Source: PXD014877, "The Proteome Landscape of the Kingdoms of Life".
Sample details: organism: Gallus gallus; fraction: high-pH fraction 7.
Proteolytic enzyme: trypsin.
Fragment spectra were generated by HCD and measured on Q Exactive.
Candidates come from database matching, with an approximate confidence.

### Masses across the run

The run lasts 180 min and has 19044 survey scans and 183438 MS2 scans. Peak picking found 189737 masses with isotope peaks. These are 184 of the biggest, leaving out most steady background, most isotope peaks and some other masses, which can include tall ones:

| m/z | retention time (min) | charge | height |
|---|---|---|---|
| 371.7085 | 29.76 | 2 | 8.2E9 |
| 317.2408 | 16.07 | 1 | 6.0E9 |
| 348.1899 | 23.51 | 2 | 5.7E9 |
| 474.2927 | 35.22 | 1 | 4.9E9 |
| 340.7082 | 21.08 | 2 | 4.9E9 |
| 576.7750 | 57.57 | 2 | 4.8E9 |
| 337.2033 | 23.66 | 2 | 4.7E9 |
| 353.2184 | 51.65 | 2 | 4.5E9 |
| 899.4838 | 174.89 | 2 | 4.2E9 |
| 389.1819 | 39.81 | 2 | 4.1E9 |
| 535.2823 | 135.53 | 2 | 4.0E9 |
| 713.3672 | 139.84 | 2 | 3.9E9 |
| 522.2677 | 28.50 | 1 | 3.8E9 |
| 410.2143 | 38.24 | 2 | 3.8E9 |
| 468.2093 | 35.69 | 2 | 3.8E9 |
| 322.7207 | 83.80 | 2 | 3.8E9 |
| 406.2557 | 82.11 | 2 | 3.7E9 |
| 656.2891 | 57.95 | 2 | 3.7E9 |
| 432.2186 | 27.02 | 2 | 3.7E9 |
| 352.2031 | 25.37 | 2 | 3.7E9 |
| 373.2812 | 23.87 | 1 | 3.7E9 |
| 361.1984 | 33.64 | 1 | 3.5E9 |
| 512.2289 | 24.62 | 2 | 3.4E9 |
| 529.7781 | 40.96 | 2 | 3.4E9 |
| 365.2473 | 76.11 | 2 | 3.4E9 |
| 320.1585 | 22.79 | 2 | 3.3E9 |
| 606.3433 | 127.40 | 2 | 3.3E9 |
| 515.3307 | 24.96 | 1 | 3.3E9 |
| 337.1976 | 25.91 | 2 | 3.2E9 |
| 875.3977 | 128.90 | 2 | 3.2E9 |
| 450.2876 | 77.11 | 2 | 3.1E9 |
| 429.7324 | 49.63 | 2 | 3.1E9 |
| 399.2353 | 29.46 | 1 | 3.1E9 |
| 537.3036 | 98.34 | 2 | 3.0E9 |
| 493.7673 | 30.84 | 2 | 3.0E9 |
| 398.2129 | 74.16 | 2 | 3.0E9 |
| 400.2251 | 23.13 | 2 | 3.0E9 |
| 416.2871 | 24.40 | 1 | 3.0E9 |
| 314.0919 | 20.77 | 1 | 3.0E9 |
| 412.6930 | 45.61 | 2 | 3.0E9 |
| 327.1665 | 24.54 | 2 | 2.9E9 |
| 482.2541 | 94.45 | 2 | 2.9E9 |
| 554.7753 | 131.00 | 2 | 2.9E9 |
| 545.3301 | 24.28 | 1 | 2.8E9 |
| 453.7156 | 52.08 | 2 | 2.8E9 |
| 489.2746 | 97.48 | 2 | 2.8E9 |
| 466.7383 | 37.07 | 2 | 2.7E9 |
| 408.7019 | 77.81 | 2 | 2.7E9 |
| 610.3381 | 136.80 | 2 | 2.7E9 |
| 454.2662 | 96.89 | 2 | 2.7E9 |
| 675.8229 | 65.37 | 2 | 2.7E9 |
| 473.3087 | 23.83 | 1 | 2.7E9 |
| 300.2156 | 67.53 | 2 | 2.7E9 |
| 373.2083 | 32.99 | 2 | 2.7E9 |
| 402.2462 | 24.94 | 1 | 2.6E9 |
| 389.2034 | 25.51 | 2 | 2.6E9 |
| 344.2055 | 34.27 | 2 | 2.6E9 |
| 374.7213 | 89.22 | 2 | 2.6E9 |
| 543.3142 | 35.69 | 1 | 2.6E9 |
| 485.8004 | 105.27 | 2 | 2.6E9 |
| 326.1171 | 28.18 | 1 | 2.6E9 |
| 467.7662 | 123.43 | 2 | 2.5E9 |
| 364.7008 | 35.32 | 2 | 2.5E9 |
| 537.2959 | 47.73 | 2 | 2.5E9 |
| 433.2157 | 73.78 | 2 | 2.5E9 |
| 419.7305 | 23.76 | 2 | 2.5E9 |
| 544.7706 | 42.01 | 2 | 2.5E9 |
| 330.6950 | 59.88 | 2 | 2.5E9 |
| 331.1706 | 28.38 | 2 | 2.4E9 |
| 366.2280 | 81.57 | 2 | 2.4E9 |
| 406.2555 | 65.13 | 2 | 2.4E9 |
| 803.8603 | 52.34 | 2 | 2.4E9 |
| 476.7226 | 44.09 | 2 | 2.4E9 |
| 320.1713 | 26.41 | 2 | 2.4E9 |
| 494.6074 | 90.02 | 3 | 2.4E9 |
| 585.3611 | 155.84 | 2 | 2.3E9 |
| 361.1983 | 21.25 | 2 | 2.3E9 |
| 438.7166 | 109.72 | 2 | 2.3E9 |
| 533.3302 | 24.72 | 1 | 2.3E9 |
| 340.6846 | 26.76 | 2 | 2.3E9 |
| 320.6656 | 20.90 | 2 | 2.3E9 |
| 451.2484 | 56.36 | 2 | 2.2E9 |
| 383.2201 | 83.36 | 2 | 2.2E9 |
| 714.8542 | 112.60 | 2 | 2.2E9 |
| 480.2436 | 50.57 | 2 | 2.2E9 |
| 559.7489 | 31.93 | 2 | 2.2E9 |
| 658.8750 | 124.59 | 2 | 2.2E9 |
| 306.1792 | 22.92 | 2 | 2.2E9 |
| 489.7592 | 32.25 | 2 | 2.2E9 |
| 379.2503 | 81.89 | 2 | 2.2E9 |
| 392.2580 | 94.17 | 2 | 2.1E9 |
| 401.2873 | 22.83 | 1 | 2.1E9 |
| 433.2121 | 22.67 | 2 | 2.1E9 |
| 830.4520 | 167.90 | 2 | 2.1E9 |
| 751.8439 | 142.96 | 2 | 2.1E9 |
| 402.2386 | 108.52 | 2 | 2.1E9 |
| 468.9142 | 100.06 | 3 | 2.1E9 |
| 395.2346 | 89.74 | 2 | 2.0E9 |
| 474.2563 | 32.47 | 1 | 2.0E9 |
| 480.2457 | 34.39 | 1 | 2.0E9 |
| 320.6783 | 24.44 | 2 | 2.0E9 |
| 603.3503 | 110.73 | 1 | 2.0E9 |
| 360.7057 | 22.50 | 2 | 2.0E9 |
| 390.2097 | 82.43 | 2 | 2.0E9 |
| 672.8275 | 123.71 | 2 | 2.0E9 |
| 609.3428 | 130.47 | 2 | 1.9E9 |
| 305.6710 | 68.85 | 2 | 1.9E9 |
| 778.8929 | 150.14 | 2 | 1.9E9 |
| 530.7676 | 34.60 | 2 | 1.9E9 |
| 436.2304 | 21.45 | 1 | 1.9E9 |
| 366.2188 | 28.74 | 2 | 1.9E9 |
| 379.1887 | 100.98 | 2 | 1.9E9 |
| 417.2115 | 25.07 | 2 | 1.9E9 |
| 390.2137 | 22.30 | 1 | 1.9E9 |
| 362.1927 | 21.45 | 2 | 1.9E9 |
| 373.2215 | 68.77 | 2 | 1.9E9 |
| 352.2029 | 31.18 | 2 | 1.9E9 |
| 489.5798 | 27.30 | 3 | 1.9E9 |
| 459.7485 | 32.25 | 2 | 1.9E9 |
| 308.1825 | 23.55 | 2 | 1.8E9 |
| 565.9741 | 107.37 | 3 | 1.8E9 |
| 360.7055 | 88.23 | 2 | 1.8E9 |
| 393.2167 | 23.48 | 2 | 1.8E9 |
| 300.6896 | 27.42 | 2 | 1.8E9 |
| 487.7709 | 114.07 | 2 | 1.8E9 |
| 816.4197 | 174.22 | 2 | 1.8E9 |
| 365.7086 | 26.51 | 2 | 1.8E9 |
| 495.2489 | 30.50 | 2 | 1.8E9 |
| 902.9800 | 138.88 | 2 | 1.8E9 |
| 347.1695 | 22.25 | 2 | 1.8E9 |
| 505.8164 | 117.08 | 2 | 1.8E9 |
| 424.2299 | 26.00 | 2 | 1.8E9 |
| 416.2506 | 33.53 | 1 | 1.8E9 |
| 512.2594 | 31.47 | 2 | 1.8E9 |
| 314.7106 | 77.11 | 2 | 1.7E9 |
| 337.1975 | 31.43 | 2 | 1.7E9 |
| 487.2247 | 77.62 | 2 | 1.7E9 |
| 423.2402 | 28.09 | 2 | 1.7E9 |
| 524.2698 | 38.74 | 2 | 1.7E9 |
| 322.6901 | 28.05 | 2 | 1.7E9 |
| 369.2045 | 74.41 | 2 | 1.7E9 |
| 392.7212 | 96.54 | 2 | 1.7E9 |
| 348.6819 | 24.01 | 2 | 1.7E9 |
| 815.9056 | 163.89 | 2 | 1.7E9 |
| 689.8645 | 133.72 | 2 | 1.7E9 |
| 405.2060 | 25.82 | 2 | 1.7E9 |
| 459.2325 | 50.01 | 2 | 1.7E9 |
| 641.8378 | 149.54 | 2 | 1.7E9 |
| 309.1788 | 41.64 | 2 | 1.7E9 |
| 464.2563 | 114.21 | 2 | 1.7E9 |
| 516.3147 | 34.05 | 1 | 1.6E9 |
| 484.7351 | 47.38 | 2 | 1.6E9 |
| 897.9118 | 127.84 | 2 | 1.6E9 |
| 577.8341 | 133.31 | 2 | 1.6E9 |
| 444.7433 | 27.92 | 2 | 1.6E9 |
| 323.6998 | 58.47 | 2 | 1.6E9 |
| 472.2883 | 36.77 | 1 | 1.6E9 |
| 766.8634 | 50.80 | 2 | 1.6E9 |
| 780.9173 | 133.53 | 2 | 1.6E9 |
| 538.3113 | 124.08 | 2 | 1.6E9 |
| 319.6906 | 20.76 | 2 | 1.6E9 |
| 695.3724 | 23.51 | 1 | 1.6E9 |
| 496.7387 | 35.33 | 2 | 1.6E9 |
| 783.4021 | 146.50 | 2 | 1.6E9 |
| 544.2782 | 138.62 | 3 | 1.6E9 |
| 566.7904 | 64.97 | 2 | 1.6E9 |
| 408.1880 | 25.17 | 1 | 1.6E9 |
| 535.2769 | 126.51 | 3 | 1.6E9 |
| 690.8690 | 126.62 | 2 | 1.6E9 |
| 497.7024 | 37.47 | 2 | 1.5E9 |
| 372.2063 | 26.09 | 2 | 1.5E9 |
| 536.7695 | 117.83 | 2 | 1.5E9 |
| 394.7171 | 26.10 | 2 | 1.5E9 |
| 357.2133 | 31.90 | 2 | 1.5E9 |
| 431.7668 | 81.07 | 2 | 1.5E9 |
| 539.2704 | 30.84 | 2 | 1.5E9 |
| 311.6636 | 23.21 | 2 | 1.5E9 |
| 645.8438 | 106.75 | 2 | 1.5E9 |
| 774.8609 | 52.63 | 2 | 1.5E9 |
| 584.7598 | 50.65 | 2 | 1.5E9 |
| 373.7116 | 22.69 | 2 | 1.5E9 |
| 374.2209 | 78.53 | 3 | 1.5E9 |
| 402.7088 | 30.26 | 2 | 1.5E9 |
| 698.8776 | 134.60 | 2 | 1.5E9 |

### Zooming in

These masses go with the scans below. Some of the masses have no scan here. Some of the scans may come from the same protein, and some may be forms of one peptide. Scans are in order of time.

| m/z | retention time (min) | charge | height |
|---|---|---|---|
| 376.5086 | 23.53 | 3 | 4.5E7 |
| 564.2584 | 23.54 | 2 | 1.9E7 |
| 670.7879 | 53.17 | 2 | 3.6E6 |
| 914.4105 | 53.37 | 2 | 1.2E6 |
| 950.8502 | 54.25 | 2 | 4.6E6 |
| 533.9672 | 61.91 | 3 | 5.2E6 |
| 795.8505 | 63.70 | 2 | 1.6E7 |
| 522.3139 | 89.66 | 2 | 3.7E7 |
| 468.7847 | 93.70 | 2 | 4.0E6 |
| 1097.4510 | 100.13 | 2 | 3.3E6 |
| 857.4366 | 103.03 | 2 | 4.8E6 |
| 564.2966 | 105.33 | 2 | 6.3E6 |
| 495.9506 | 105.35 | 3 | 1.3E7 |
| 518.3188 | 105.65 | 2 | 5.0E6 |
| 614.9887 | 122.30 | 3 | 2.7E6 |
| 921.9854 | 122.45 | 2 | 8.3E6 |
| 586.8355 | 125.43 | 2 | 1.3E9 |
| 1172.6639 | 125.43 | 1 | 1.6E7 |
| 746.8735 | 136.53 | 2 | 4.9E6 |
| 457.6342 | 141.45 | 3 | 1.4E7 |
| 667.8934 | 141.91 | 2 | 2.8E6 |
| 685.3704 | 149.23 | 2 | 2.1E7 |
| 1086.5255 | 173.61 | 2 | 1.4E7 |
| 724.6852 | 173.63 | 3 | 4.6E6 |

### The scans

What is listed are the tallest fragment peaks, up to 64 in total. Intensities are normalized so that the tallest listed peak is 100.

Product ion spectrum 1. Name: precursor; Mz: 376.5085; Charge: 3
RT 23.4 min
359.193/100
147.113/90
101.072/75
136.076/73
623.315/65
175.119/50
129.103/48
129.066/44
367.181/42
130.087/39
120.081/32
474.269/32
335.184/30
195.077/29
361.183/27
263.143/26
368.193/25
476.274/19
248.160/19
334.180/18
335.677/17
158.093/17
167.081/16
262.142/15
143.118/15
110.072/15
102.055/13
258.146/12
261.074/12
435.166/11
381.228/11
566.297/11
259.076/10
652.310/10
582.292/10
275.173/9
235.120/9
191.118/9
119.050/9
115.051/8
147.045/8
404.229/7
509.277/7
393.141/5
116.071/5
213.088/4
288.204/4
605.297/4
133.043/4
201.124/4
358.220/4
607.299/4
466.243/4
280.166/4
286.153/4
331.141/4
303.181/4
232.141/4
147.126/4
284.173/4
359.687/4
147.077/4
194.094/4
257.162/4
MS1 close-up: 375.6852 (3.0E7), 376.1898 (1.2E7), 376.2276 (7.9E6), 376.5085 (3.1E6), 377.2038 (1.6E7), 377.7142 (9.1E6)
Top candidate: YGGDPEQPHK
Confidence in the match: confident, 98%
Not ruled out: nothing close
From: Large ribosomal subunit protein uL30m (MRPL30, A0A8V0YV75)
Peak labels: Q immonium 101.07 | E immonium 102.06 | H immonium 110.07 | y1-H2O 129.10 | y1-NH3 130.09 | Y immonium 136.08 | y1 147.11 | y3++ 191.12 | y2 284.17 | y6-H2O++ 359.19 | y6++ 368.19 | y3 381.23 | b4 393.14 | y4 509.28

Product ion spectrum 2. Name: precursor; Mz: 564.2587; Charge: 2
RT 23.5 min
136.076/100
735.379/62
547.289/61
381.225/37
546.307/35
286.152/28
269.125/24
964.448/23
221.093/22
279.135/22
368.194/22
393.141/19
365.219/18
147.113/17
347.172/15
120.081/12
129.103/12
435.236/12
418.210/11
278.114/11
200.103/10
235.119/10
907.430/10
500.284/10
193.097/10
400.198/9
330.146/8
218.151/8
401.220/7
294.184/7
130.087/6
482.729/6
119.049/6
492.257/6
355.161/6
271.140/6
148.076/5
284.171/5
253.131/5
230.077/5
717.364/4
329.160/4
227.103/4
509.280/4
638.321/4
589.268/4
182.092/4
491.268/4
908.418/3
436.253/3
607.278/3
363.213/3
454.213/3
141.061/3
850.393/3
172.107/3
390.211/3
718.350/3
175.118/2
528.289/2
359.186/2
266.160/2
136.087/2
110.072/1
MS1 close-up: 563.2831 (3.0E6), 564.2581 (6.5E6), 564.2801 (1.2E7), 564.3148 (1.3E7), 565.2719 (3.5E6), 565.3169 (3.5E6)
Same neutral mass as scan 1, at another charge and at about the same time. Shared peaks include scan 1's b4, y1, y2, y3, y4 and y6++.
Top candidate: YGGDPEQPHK
Confidence in the match: confident, 99%
Not ruled out: nothing close
From: Large ribosomal subunit protein uL30m (MRPL30, A0A8V0YV75)
Peak labels: H immonium 110.07 | y1-H2O 129.10 | y1-NH3 130.09 | Y immonium 136.08 | y1 147.11 | a2 193.10 | b2 221.09 | int. PE 227.10 | int. GGD 230.08 | int. PH 235.12 | y2-H2O 266.16 | b3 278.11 | y2 284.17 | int. PEQ 355.16 | y6-H2O++ 359.19 | y3-H2O 363.21 | y6++ 368.19 | y3 381.23 | b4 393.14 | y8++ 454.21 | y9++ 482.73 | y4-NH3 492.26 | y4 509.28 | y5 638.32 | y6-H2O 717.36 | y6-NH3 718.35 | y6 735.38 | y8 907.43 | y9 964.45

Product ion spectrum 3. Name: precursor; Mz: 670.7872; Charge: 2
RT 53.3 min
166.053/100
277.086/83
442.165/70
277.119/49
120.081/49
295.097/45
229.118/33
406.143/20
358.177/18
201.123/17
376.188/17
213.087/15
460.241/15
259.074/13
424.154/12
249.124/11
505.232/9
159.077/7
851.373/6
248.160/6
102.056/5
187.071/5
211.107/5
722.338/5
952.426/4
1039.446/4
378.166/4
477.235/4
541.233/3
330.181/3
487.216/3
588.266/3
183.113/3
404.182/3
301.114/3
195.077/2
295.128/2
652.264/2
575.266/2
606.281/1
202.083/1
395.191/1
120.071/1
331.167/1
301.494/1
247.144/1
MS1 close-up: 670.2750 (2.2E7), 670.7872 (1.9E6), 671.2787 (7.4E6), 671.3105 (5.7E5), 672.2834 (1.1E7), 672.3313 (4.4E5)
Top candidate: DANSTEFDPDTK at M+1
Confidence in the match: confident, 98%
Not ruled out: nothing close
From: CTP synthase 2 (CTPS2, Q5F3Z1)
Peak labels: E immonium 102.06 | F immonium 120.08 | a2 159.08 | b2 187.07 | y2 248.16 | b3 301.11 | y4 460.24 | y5 575.27 | y6 722.34 | y7 851.37 | y8 952.43 | y9 1039.45

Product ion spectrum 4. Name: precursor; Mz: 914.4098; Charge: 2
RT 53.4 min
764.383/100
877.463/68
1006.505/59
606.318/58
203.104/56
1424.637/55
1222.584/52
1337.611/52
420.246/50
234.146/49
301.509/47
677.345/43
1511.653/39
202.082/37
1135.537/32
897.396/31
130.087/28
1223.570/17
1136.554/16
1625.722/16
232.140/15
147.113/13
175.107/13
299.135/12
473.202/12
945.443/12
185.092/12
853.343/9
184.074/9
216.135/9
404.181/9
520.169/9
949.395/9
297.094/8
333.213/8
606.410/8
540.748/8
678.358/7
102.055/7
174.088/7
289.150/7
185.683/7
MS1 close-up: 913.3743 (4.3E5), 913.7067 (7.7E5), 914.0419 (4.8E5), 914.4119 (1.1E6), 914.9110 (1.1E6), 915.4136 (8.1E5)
Top candidate: TTNSSDSEELSAGESVSK
Confidence in the match: confident, 99%
Not ruled out: nothing close
From: AT-rich interactive domain-containing protein 4B (ARID4B, A0A8V0Y400)
Peak labels: E immonium 102.06 | y1-NH3 130.09 | y1 147.11 | int. NS-CO 174.09 | a2 175.11 | int. NS-H2O 184.07 | b2-H2O 185.09 | int. NS 202.08 | b2 203.10 | y2-H2O 216.14 | y2 234.15 | a3 289.15 | b3-H2O 299.14 | y3 333.21 | b4 404.18 | y4 420.25 | b5-H2O 473.20 | y6 606.32 | y7 677.35 | y8 764.38 | y9 877.46 | y10 1006.51 | y11 1135.54 | y12 1222.58 | y13 1337.61 | y14 1424.64 | y15 1511.65 | y16 1625.72

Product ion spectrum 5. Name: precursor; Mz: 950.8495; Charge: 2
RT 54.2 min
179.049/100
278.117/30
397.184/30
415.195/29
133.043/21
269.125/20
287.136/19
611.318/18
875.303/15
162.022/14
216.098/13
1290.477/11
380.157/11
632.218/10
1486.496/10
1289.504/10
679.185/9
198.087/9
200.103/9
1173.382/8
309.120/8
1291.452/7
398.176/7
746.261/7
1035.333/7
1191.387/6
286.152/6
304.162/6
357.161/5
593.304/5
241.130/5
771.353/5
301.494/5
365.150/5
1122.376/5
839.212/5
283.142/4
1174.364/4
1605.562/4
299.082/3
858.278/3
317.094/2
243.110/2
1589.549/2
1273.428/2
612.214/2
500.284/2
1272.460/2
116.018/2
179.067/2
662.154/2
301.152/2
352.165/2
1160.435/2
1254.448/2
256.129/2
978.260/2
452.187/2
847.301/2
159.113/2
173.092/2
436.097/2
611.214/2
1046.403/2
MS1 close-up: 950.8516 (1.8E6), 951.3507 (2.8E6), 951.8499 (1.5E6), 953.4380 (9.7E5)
Top candidate: GGTAQPVC[+57.0215]C[+57.0215]DNEC[+57.0215]SSVC[+57.0215]
Confidence in the match: confident, 99%
Not ruled out: nothing close
From: Gag polyprotein (A0A8V0XP52)
Peak labels: C(cam) immonium 133.04 | int. TA 173.09 | y1 179.05 | b3-H2O 198.09 | int. AQ 200.10 | b3 216.10 | b4-H2O 269.13 | y2 278.12 | int. TAQ-H2O 283.14 | b4 287.14 | int. TAQ 301.15 | int. PVC[+57.0215] 357.16 | y3 365.15 | b5-H2O 397.18 | b5 415.20 | int. C[+57.0215]C[+57.0215]D 436.10 | y4 452.19 | b7-H2O 593.30 | b7 611.32 | y5 612.21 | int. PVC[+57.0215]C[+57.0215]D 632.22 | int. PVC[+57.0215]C[+57.0215]DN 746.26 | b8 771.35 | b10 1046.40 | b11 1160.44 | b12-NH3 1272.46 | b12 1289.50 | y12 1486.50 | b15-H2O 1605.56

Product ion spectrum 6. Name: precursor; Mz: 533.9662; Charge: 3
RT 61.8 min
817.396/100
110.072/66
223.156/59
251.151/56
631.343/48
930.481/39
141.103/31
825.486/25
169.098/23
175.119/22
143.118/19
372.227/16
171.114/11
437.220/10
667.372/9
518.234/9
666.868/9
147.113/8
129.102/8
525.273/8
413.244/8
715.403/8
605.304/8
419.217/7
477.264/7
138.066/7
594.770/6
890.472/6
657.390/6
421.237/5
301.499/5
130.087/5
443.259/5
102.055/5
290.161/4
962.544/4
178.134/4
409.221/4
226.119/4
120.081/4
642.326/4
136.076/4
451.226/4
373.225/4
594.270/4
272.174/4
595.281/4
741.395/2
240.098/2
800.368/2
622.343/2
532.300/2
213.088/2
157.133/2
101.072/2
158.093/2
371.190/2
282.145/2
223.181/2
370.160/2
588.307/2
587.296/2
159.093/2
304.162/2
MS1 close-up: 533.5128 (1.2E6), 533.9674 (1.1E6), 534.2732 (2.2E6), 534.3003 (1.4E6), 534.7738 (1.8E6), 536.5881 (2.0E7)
Top candidate: VAPAPTTHPATIAPGAK
Confidence in the match: confident, 99%
Not ruled out: nothing close
From: Gag polyprotein (A0A8V0XP52)
Peak labels: H immonium 110.07 | y1-H2O 129.10 | y1-NH3 130.09 | a2 143.12 | y1 147.11 | b2 171.11 | int. APG 226.12 | y4 372.23 | y9++ 413.24 | y5 443.26 | y15+++ 477.26 | y11++ 532.30 | int. PAPTTH 605.30 | y13-H2O++ 622.34 | y13++ 631.34 | y7 657.39 | y14++ 666.87 | y14++ isotope 667.37 | y15++ 715.40 | y9 825.49 | y10 962.54

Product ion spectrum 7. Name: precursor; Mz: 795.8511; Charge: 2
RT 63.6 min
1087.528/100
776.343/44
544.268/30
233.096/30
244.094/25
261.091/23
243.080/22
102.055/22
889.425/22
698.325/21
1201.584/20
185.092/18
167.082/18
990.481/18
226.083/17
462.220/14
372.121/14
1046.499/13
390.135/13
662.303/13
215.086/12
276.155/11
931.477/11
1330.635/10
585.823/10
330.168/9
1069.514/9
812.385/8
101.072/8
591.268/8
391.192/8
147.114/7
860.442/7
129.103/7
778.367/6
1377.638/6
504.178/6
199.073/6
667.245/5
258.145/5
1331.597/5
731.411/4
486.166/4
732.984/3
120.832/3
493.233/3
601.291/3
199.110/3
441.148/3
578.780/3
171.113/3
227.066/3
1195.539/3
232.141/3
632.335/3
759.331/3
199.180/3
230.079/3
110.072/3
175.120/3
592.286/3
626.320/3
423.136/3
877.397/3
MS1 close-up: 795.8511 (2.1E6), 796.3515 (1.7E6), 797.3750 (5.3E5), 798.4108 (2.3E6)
Top candidate: EMENPTINAEADEK
Confidence in the match: confident, 99%
Not ruled out: nothing close
From: AT-rich interactive domain-containing protein 4B (ARID4B, A0A8V0Y400)
Peak labels: a1 102.06 | y1-H2O 129.10 | y1 147.11 | int. PT-CO 171.11 | int. PT 199.11 | int. EN-H2O 226.08 | a2 233.10 | b2-H2O 243.08 | int. EN 244.09 | y2-H2O 258.15 | b2 261.09 | y2 276.16 | b3-H2O 372.12 | b3 390.14 | y4 462.22 | b4-H2O 486.17 | b4 504.18 | y10++ 544.27 | y5 591.27 | y11-H2O++ 592.29 | y11++ 601.29 | int. PTINAE 626.32 | y6 662.30 | y7-NH3 759.33 | y7 776.34 | y8 889.43 | y9 990.48 | y10-H2O 1069.51 | y10 1087.53 | y11 1201.58 | y12 1330.64

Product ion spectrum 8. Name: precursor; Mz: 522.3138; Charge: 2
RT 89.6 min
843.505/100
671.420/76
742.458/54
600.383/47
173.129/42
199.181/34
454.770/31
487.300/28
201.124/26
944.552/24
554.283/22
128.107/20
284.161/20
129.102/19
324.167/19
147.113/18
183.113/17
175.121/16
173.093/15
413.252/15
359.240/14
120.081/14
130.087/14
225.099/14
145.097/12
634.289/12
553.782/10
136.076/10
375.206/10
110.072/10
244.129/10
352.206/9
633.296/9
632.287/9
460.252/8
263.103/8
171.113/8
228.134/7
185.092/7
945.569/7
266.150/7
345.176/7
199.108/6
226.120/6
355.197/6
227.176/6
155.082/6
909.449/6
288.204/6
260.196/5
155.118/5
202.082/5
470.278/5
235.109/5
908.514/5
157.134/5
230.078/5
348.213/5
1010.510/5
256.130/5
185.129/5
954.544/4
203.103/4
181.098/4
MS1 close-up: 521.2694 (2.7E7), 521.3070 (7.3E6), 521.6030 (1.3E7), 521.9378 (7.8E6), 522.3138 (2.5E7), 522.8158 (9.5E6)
Top candidate: VTTAALQALR
Confidence in the match: confident, 99%
Not ruled out: nothing close
From: Gag polyprotein (A0A8V0XP52)
Peak labels: int. TA-CO 145.10 | int. TA-H2O 155.08 | int. AL-CO 157.13 | int. TA 173.09 | a2 173.13 | y1 175.12 | b2-H2O 183.11 | int. TT-H2O 185.09 | int. AL 185.13 | b2 201.12 | int. TT 203.10 | int. TAA-H2O 226.12 | int. TAA 244.13 | b3-H2O 284.16 | y2 288.20 | int. TTAA 345.18 | b4-H2O 355.20 | y3 359.24 | y8-H2O++ 413.25 | y4-NH3 470.28 | y4 487.30 | y5 600.38 | y6 671.42 | y7 742.46 | y8 843.51 | y9 944.55

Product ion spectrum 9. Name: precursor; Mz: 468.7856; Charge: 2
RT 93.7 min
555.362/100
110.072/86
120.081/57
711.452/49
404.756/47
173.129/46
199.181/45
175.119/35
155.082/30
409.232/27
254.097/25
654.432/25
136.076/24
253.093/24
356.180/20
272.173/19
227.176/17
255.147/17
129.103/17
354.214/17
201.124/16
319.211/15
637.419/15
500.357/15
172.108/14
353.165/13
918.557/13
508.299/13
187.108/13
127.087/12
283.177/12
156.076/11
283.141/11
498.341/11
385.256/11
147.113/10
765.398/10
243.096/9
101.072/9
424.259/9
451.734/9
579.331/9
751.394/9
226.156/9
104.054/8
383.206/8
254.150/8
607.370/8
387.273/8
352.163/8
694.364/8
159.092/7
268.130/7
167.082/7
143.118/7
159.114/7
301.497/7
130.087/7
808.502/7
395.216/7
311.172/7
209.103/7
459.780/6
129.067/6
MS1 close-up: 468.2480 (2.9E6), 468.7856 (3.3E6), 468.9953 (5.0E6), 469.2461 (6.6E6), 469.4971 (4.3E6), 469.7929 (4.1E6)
Top candidate: AGPGVGLIPR
Confidence in the match: confident, 99%
Not ruled out: nothing close
From: Gag polyprotein (A0A8V0XP52)
Peak labels: a2 101.07 | b2 129.07 | y1 175.12 | int. PGV 254.15 | y2-NH3 255.15 | y2 272.17 | b4 283.14 | int. GPGV 311.17 | y3 385.26 | y8++ 404.76 | int. PGVGL 424.26 | precursor-H2O++ 459.78 | y4 498.34 | y5 555.36 | y6 654.43 | y7 711.45 | y8 808.50

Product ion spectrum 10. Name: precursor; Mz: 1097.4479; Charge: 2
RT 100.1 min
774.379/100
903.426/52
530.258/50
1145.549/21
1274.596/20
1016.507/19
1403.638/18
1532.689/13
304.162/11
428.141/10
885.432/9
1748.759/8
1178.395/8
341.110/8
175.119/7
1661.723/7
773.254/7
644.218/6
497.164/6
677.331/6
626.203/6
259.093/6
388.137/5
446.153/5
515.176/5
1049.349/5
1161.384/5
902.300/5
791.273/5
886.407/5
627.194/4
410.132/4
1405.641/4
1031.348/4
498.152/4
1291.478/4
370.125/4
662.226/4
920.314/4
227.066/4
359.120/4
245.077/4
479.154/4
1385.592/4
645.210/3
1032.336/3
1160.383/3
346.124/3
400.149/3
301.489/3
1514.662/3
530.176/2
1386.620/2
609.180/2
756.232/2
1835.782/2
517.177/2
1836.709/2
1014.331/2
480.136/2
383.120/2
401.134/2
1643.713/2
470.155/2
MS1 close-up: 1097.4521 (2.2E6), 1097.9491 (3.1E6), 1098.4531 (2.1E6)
Top candidate: EDNSSEEEEEIEPFPEER
Confidence in the match: confident, 99%
Not ruled out: nothing close
From: AT-rich interactive domain-containing protein 4B (ARID4B, A0A8V0Y400)
Peak labels: y1 175.12 | b2-H2O 227.07 | b2 245.08 | int. EE 259.09 | y2 304.16 | b3-H2O 341.11 | int. SEE 346.12 | b3 359.12 | int. EEE-H2O 370.13 | int. EEE 388.14 | b4-H2O 428.14 | b4 446.15 | b5-H2O 515.18 | int. EEEE 517.18 | y4 530.26 | b6-H2O 644.22 | b6-NH3 645.21 | b6 662.23 | y5 677.33 | b7-H2O 773.25 | y6 774.38 | b7 791.27 | y7-NH3 886.41 | b8-H2O 902.30 | y7 903.43 | b8 920.31 | y8 1016.51 | b9-H2O 1031.35 | b9-NH3 1032.34 | b9 1049.35 | y9 1145.55 | b10-H2O 1160.38 | b10-NH3 1161.38 | b10 1178.40 | y10 1274.60 | b11 1291.48 | y11-NH3 1386.62 | y11 1403.64 | y12-H2O 1514.66 | y12 1532.69 | y13-H2O 1643.71 | y13 1661.72 | y14 1748.76 | y15 1835.78

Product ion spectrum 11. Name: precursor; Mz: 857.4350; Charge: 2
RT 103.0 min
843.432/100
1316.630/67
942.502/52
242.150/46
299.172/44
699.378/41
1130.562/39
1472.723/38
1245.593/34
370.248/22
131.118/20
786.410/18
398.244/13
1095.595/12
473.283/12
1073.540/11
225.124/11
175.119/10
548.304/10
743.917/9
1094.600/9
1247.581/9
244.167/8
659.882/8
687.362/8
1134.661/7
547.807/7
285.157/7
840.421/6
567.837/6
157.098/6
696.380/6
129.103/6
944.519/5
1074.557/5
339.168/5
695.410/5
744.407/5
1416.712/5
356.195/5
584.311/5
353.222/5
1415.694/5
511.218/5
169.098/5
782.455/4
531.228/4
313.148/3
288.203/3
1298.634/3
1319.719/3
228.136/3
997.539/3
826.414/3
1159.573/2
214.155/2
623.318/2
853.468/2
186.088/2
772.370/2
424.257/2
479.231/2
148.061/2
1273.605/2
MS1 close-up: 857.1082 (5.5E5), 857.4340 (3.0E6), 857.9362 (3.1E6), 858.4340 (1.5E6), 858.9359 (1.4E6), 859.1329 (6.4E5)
Top candidate: LQGVADGMVGSPEGQLR
Confidence in the match: confident, 99%
Not ruled out: nothing close
From: Gag polyprotein (A0A8V0XP52)
Peak labels: int. GV-CO 129.10 | int. GV 157.10 | y1 175.12 | int. QG 186.09 | a2 214.16 | b2-NH3 225.12 | int. GVA 228.14 | b2 242.15 | int. QGV 285.16 | y2 288.20 | b3 299.17 | int. QGVA 356.20 | a4 370.25 | b4 398.24 | y4 473.28 | b6 584.31 | b7-H2O 623.32 | y6 699.38 | b8 772.37 | y7 786.41 | y8-NH3 826.41 | y8 843.43 | y9 942.50 | y10 1073.54 | y11 1130.56 | y12 1245.59 | y13 1316.63 | y14 1415.69 | y15 1472.72

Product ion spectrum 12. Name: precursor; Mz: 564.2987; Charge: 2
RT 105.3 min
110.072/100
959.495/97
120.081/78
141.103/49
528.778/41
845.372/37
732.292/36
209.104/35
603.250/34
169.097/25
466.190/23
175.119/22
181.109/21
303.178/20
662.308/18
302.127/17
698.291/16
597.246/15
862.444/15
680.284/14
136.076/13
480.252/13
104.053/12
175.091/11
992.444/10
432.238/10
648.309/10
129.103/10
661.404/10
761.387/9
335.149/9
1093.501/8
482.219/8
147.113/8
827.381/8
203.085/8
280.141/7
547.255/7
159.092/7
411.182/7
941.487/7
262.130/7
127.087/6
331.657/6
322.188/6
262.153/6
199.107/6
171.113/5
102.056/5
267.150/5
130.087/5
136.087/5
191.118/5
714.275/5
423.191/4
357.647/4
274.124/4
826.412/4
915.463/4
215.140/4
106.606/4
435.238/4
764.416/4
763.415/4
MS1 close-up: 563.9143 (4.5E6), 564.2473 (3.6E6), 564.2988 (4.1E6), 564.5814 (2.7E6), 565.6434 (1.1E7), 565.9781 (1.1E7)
Top candidate: APPTLTDWAR
Confidence in the match: confident, 99%
Not ruled out: nothing close
From: Gag polyprotein (A0A8V0XP52)
Peak labels: a2 141.10 | W immonium 159.09 | b2 169.10 | y1 175.12 | y3 432.24 | y8++ 480.25 | y9++ 528.78 | y5 648.31 | y7 862.44 | y8-H2O 941.49 | y8 959.50

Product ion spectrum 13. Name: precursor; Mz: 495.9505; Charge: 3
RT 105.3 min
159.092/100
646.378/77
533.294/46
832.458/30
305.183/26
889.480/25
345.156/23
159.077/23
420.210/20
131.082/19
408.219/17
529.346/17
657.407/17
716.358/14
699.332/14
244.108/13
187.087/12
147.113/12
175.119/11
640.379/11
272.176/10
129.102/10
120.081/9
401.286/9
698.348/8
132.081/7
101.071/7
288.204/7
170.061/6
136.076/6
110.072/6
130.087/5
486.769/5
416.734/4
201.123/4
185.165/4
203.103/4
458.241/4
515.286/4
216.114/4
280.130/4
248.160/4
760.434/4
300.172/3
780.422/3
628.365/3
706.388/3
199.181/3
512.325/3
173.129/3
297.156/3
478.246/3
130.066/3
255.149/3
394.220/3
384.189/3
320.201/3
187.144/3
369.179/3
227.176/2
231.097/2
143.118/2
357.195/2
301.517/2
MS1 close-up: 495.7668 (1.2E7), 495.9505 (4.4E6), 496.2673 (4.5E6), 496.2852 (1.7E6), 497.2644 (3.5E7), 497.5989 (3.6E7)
Top candidate: QK[+57.0215]SLSDIQQIIR
Confidence in the match: possible, 55%
Not ruled out: [+57.0215]-QKSLSDIQQIIR - unlikely, 15%
Same sequence; the site is what is uncertain.
From: Gag polyprotein (A0A8V0XP52), if the peptide is right
Peak labels, taking the likeliest candidate: a1 101.07 | y1 175.12 | y2 288.20 | b2-NH3 297.16 | b3-NH3 384.19 | y3 401.29 | y4-NH3 512.33 | y4 529.35 | y5-NH3 640.38 | y5 657.41 | b6-H2O 698.35 | b6-NH3 699.33 | b6 716.36

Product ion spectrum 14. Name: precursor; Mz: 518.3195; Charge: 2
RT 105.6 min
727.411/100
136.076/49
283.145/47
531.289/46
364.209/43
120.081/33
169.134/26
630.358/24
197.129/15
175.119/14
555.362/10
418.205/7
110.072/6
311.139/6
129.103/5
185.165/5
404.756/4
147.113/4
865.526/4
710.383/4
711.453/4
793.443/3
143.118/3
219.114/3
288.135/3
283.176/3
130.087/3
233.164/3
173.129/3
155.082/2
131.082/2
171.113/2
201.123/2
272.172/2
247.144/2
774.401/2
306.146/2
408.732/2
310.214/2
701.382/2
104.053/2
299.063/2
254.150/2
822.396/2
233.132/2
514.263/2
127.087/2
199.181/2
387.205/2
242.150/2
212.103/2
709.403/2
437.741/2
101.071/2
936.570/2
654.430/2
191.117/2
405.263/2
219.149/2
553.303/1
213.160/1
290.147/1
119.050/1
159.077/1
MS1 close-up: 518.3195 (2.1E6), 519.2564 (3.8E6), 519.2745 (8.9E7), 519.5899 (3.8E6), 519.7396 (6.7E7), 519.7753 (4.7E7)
Compared with scan 9, the neutral mass is about 99.07 Da heavier. Recurring here: that scan's y1, y2, y5, y6, y7 and y8++.
Top candidate: VAGPGVGLIPR
Confidence in the match: probable, 90%
Not ruled out: nothing close
From: Gag polyprotein (A0A8V0XP52)
Peak labels: a2 143.12 | b2 171.11 | y1 175.12 | y2 272.17 | y8++ 404.76 | y5 555.36 | y6 654.43 | y7 711.45 | y9 865.53 | y10 936.57

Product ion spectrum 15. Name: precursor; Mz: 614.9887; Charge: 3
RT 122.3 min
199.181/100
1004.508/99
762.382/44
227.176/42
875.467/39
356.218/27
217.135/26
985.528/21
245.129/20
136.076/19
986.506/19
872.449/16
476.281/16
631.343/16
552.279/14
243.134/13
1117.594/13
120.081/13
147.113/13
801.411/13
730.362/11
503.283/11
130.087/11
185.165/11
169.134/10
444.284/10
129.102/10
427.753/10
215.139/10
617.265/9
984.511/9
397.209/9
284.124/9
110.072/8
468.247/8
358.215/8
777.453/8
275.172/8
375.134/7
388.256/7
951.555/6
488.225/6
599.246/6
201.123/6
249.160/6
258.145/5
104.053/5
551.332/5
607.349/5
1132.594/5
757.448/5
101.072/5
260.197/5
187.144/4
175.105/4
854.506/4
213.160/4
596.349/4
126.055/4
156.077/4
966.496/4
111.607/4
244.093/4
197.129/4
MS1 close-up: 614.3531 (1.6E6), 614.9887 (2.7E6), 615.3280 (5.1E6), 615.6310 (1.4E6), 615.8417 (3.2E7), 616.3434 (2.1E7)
Top candidate: TTPPPPYPSQGLYPSLK
Confidence in the match: likely, 75%
Not ruled out: ILEFIDGFDWKFGQK - unlikely, 5%
Another sequence also explains some of the peaks.
From: Gag polyprotein (A0A8V0XP52), if the peptide is right
Peak labels, taking the likeliest candidate: Q immonium 101.07 | y1-H2O 129.10 | y1-NH3 130.09 | Y immonium 136.08 | y1 147.11 | y2 260.20 | b4 397.21 | y4 444.28 | y5 607.35 | y7 777.45

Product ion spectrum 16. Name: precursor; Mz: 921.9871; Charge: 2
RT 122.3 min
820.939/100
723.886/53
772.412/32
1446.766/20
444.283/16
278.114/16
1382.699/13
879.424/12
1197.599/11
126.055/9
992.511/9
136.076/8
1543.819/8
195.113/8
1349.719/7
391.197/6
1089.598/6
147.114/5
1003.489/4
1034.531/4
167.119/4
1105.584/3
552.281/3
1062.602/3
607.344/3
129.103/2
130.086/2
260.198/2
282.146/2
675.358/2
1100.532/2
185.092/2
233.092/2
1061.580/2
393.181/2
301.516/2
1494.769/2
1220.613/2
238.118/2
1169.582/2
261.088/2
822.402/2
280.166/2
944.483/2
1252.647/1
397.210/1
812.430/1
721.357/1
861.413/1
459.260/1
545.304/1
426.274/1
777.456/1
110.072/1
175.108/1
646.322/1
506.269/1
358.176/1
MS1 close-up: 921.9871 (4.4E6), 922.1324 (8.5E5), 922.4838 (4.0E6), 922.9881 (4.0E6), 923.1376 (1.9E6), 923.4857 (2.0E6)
Top candidate: TTPPPPYPSQGLYPSLK
Confidence in the match: confident, 99%
Not ruled out: nothing close
From: Gag polyprotein (A0A8V0XP52)
Peak labels: y1-H2O 129.10 | y1-NH3 130.09 | Y immonium 136.08 | y1 147.11 | int. PP-CO 167.12 | a2 175.11 | b2-H2O 185.09 | int. PP 195.11 | y2 260.20 | b3-H2O 282.15 | int. PPY 358.18 | b4 397.21 | y4-H2O 426.27 | y4 444.28 | y10++ 545.30 | int. PPPPY 552.28 | y5 607.34 | int. PSQGLY 646.32 | y12++ 675.36 | y13++ 723.89 | y14++ 772.41 | y7 777.46 | y15-NH3++ 812.43 | y15++ 820.94 | y10 1089.60 | y11 1252.65 | y12 1349.72 | y13 1446.77 | y14 1543.82

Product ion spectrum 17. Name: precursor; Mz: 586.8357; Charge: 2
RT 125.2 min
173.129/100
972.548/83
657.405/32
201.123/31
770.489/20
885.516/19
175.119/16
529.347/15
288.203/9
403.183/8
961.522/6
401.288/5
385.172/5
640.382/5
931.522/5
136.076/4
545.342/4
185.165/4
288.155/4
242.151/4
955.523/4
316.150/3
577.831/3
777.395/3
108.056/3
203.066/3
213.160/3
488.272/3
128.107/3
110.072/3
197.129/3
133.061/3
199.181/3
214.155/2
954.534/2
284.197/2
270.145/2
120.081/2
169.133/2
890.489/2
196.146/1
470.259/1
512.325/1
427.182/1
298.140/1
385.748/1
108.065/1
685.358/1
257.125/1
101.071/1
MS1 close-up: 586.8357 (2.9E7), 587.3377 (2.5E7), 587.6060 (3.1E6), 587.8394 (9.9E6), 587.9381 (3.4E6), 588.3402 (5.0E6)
Top candidate: SLSDIQQIIR
Confidence in the match: confident, 99%
Not ruled out: nothing close
From: Gag polyprotein (A0A8V0XP52)
Peak labels: Q immonium 101.07 | a2 173.13 | y1 175.12 | b2 201.12 | int. SD 203.07 | int. IQ-CO 214.16 | int. IQ 242.15 | int. QQ 257.13 | b3-H2O 270.15 | b3 288.16 | y2 288.20 | int. LSD-H2O 298.14 | int. LSD 316.15 | b4-H2O 385.17 | y6++ 385.75 | y3 401.29 | b4 403.18 | y4 529.35 | precursor-H2O++ 577.83 | y5-NH3 640.38 | y5 657.41 | y6 770.49 | y7 885.52 | y8-H2O 954.53 | y8-NH3 955.52 | y8 972.55

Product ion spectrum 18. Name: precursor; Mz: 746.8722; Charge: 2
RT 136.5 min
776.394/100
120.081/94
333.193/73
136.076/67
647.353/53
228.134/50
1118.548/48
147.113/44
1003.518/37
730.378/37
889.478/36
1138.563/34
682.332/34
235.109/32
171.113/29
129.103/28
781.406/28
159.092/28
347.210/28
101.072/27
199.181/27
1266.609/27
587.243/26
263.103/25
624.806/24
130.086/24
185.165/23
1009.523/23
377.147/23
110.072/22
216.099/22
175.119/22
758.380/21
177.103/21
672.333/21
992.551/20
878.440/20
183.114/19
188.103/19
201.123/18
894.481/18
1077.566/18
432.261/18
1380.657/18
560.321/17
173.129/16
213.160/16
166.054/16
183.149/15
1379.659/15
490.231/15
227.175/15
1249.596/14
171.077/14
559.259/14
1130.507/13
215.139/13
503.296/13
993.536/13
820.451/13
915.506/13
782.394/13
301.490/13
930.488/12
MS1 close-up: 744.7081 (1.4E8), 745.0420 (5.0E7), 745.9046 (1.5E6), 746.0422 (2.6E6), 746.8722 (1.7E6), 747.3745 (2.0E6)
Top candidate: LGGFDNIESGAVWK
Confidence in the match: confident, 99%
Not ruled out: nothing close
From: AT-rich interactive domain-containing protein 4B (ARID4B, A0A8V0Y400)
Peak labels: F immonium 120.08 | y1-H2O 129.10 | y1-NH3 130.09 | y1 147.11 | W immonium 159.09 | b2 171.11 | int. SGA 216.10 | b3 228.13 | int. FD-CO 235.11 | int. FD 263.10 | y2 333.19 | int. FDN 377.15 | y3 432.26 | b5 490.23 | y4 503.30 | y5 560.32 | b6-NH3 587.24 | y6 647.35 | y7-H2O 758.38 | y7 776.39 | y8 889.48 | y9 1003.52 | y10 1118.55 | y13 1379.66 | y13 isotope 1380.66

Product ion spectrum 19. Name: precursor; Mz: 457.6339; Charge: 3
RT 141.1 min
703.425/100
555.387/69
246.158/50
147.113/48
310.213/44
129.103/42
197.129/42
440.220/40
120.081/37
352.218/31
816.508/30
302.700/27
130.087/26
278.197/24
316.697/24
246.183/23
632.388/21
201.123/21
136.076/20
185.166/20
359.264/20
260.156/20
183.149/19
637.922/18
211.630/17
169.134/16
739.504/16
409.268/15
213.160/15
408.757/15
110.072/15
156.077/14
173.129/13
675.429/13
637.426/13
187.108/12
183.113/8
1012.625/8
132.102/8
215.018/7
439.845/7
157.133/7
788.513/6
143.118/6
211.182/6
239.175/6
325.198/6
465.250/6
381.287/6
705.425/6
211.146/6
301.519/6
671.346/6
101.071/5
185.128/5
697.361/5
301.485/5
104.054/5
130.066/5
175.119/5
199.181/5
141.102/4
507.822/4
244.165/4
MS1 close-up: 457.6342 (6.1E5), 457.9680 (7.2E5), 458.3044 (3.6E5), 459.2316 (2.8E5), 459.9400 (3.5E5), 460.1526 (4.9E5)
Top candidate: PARPPLALPVIVK
Confidence in the match: confident, 99%
Not ruled out: nothing close
From: Gag polyprotein (A0A8V0XP52)
Peak labels: y1-H2O 129.10 | y1-NH3 130.09 | a2 141.10 | y1 147.11 | int. LA-CO 157.13 | int. PV-CO 169.13 | int. PL-CO 183.15 | int. LA 185.13 | int. VI-CO 185.17 | int. PV 197.13 | int. PL 211.15 | b4++ 211.63 | int. VI 213.16 | y2 246.18 | b5++ 260.16 | y5++ 278.20 | int. LPV 310.21 | b6++ 316.70 | b3 325.20 | b7++ 352.22 | y3 359.26 | b8++ 408.76 | y5 555.39 | b6 632.39 | y12++ 637.43 | y12++ isotope 637.92 | a7 675.43 | b7 703.43 | y7 739.50 | a8 788.51 | b8 816.51 | b10 1012.63

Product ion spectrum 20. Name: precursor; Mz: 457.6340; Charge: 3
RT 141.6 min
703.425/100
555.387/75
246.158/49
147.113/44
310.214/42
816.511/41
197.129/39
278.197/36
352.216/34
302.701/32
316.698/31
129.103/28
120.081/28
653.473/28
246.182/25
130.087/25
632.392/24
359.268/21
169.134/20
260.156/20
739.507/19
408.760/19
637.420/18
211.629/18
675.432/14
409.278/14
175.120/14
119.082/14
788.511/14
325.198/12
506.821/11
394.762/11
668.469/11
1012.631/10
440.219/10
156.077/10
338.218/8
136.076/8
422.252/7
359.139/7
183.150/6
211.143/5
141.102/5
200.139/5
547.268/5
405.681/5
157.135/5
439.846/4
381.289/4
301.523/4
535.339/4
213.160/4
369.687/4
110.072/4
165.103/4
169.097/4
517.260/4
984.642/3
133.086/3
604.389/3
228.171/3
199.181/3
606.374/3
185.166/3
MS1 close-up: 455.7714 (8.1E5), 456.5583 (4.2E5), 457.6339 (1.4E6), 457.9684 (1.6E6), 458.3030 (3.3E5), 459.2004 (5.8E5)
The same precursor as scan 19. Recurring here: that scan's b10, y1, y2, y3, y5, y5++, y7 and y12++.
Top candidate: PARPPLALPVIVK
Confidence in the match: confident, 99%
Not ruled out: nothing close
From: Gag polyprotein (A0A8V0XP52)
Peak labels: y1-H2O 129.10 | y1-NH3 130.09 | a2 141.10 | y1 147.11 | b2 169.10 | int. PV-CO 169.13 | int. PL-CO 183.15 | int. VI-CO 185.17 | int. PV 197.13 | int. PL 211.14 | b4++ 211.63 | int. VI 213.16 | y2-H2O 228.17 | y2 246.18 | b5++ 260.16 | y5++ 278.20 | int. LPV 310.21 | b6++ 316.70 | b3 325.20 | b7++ 352.22 | y3 359.27 | b8++ 408.76 | int. PVIV 409.28 | b4 422.25 | b10++ 506.82 | y5 555.39 | b6 632.39 | y12++ 637.42 | y6 668.47 | a7 675.43 | b7 703.43 | y7 739.51 | a8 788.51 | b8 816.51 | a10 984.64 | b10 1012.63

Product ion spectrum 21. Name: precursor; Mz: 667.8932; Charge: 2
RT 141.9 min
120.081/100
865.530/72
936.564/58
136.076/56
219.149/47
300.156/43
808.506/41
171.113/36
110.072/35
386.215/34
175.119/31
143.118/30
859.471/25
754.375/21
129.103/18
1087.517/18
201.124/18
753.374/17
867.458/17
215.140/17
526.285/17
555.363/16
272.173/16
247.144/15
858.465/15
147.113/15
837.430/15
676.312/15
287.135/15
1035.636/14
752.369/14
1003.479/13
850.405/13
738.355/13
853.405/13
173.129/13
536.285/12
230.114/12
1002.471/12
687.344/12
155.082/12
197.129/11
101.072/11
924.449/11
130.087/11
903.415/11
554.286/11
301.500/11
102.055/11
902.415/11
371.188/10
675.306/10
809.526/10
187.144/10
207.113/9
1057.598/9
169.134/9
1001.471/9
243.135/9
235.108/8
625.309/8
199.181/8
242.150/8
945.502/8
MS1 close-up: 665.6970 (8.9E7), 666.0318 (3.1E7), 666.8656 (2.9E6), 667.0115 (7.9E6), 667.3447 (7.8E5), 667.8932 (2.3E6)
Relative to scan 14, the neutral mass is about 299.15 Da heavier. Recurring here: scan 14's y1, y2, y5, y9 and y10.
Top candidate: GLEVAGPGVGLIPR
Confidence in the match: confident, 99%
Not ruled out: nothing close
From: Gag polyprotein (A0A8V0XP52)
Peak labels: E immonium 102.06 | a2 143.12 | b2 171.11 | y1 175.12 | y2 272.17 | b3 300.16 | y5 555.36 | y8 808.51 | y9 865.53 | y10 936.56 | y11 1035.64

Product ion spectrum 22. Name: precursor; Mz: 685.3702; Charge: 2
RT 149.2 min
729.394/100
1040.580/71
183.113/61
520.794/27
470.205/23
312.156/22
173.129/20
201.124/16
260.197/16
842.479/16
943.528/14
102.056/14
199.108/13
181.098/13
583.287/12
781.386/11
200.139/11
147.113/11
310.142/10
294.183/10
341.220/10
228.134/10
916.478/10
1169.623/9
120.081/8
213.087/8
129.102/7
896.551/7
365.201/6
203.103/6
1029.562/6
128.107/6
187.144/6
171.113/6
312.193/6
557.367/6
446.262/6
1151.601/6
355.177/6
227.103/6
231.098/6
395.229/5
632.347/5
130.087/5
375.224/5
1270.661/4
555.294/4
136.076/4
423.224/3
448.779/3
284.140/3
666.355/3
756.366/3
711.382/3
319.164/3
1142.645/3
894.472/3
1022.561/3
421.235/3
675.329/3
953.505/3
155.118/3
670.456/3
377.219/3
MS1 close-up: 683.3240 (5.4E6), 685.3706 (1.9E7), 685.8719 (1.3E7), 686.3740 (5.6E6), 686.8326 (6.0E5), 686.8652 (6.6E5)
Top candidate: VTEPTLPWADIK
Confidence in the match: confident, 99%
Not ruled out: nothing close
From: Gag polyprotein (A0A8V0XP52)
Peak labels: E immonium 102.06 | y1-H2O 129.10 | y1-NH3 130.09 | y1 147.11 | a2 173.13 | int. PT-H2O 181.10 | b2-H2O 183.11 | int. PT 199.11 | b2 201.12 | int. TE-CO 203.10 | int. TE-H2O 213.09 | int. EP 227.10 | int. TE 231.10 | y2 260.20 | int. PW 284.14 | int. PTL-H2O 294.18 | b3-H2O 312.16 | int. PTL 312.19 | int. PWA 355.18 | y6++ 365.20 | y3 375.22 | y4 446.26 | int. PWAD 470.21 | y9++ 520.79 | int. PWADI 583.29 | y5 632.35 | y6-H2O 711.38 | y6 729.39 | y7 842.48 | y8 943.53 | y9-H2O 1022.56 | y9 1040.58 | y10-H2O 1151.60 | y10 1169.62 | y11 1270.66
Apparently also in the isolation window: LGLGHDYISSNPELPTLVK (3+), giving b2 171.11 | b4 341.22 | y5 557.37 | y6 670.46 | b7 756.37 | y8 896.55

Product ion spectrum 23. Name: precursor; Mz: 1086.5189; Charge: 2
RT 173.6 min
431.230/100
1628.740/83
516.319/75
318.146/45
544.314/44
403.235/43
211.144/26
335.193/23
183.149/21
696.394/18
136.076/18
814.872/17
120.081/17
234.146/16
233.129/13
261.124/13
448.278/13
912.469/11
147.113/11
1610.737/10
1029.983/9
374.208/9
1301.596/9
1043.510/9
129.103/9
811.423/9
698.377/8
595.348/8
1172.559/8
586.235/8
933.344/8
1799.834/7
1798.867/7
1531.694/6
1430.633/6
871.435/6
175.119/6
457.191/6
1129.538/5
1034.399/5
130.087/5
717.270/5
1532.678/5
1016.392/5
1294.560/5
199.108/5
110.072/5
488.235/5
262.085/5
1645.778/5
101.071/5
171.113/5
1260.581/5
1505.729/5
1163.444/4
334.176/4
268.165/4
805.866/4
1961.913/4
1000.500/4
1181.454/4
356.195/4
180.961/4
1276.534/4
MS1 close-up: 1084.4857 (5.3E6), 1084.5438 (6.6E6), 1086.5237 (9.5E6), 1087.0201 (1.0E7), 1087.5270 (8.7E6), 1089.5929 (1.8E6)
Top candidate: LPYGLPTEEEMTDTFLTSK
Confidence in the match: probable, 90%
Not ruled out: nothing close
From: Large ribosomal subunit protein uL30m (MRPL30, A0A8V0YV75)
Peak labels: F immonium 120.08 | y1-H2O 129.10 | y1-NH3 130.09 | Y immonium 136.08 | y1 147.11 | int. GL 171.11 | a2 183.15 | int. PT 199.11 | b2 211.14 | int. PY-CO 233.13 | y2 234.15 | int. PY 261.12 | int. GLP 268.17 | int. PYG 318.15 | int. YGL 334.18 | y3 335.19 | b3-H2O 356.20 | b3 374.21 | a4 403.24 | b4 431.23 | y4 448.28 | int. PTEE 457.19 | a5 516.32 | b5 544.31 | int. PTEEE 586.24 | y5 595.35 | y6 696.39 | y14-H2O++ 805.87 | y7 811.42 | y14++ 814.87 | y8 912.47 | b9 1000.50 | y18++ 1029.98 | y9 1043.51 | b10 1129.54 | y10 1172.56 | b11 1260.58 | y11 1301.60 | y12 1430.63 | y13 1531.69 | y14-H2O 1610.74 | y14 1628.74 | y17 1961.91

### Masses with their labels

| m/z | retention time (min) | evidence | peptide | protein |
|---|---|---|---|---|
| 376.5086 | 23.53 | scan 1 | YGGDPEQPHK | MRPL30 |
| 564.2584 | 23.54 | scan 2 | YGGDPEQPHK | MRPL30 |
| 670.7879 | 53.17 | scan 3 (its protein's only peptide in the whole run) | DANSTEFDPDTK at M+1 | CTPS2 (rests on one peptide) |
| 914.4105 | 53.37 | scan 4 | TTNSSDSEELSAGESVSK | ARID4B |
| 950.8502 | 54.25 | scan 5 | GGTAQPVC[+57.0215]C[+57.0215]DNEC[+57.0215]SSVC[+57.0215] | Gag polyprotein (A0A8V0XP52) |
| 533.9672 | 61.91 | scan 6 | VAPAPTTHPATIAPGAK | Gag polyprotein (A0A8V0XP52) |
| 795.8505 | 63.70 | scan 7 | EMENPTINAEADEK | ARID4B |
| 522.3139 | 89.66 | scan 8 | VTTAALQALR | Gag polyprotein (A0A8V0XP52) |
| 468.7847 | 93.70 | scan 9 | AGPGVGLIPR | Gag polyprotein (A0A8V0XP52) |
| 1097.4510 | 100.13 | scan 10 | EDNSSEEEEEIEPFPEER | ARID4B |
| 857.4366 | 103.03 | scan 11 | LQGVADGMVGSPEGQLR | Gag polyprotein (A0A8V0XP52) |
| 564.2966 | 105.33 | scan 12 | APPTLTDWAR | Gag polyprotein (A0A8V0XP52) |
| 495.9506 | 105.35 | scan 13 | QK[+57.0215]SLSDIQQIIR (uncertain) | Gag polyprotein (A0A8V0XP52), if the peptide is right |
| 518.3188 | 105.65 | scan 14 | VAGPGVGLIPR | Gag polyprotein (A0A8V0XP52) |
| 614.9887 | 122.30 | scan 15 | TTPPPPYPSQGLYPSLK (uncertain) | Gag polyprotein (A0A8V0XP52), if the peptide is right |
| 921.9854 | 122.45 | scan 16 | TTPPPPYPSQGLYPSLK | Gag polyprotein (A0A8V0XP52) |
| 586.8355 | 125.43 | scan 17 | SLSDIQQIIR | Gag polyprotein (A0A8V0XP52) |
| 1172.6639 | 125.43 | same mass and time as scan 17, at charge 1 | SLSDIQQIIR | Gag polyprotein (A0A8V0XP52) |
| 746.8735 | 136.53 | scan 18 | LGGFDNIESGAVWK | ARID4B |
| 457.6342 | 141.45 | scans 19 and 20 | PARPPLALPVIVK | Gag polyprotein (A0A8V0XP52) |
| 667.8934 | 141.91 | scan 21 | GLEVAGPGVGLIPR | Gag polyprotein (A0A8V0XP52) |
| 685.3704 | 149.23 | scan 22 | VTEPTLPWADIK | Gag polyprotein (A0A8V0XP52) |
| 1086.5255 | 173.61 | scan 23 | LPYGLPTEEEMTDTFLTSK | MRPL30 |
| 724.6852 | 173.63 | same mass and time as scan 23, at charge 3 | LPYGLPTEEEMTDTFLTSK | MRPL30 |

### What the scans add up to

- Scans 1, 2 and 23: 2 peptides of Large ribosomal subunit protein uL30m (MRPL30, A0A8V0YV75). These scans cover residues 229-238 and 297-315 of its 334 residues.
- Scans 4, 7, 10 and 18: 4 peptides of AT-rich interactive domain-containing protein 4B (ARID4B, A0A8V0Y400). These scans cover residues 288-305, 346-359, 514-527 and 1147-1164 of its 1311 residues.
- Scans 5, 6, 8, 9, 11, 12, 14, 16, 17, 19, 20, 21 and 22: 12 peptides of Gag polyprotein (A0A8V0XP52). These scans cover residues 99-112, 120-136, 150-166, 199-215, 260-269, 279-291, 392-408, 418-427, 432-443 and 483-492 of its 622 residues. Scans 13 and 15 may belong here too.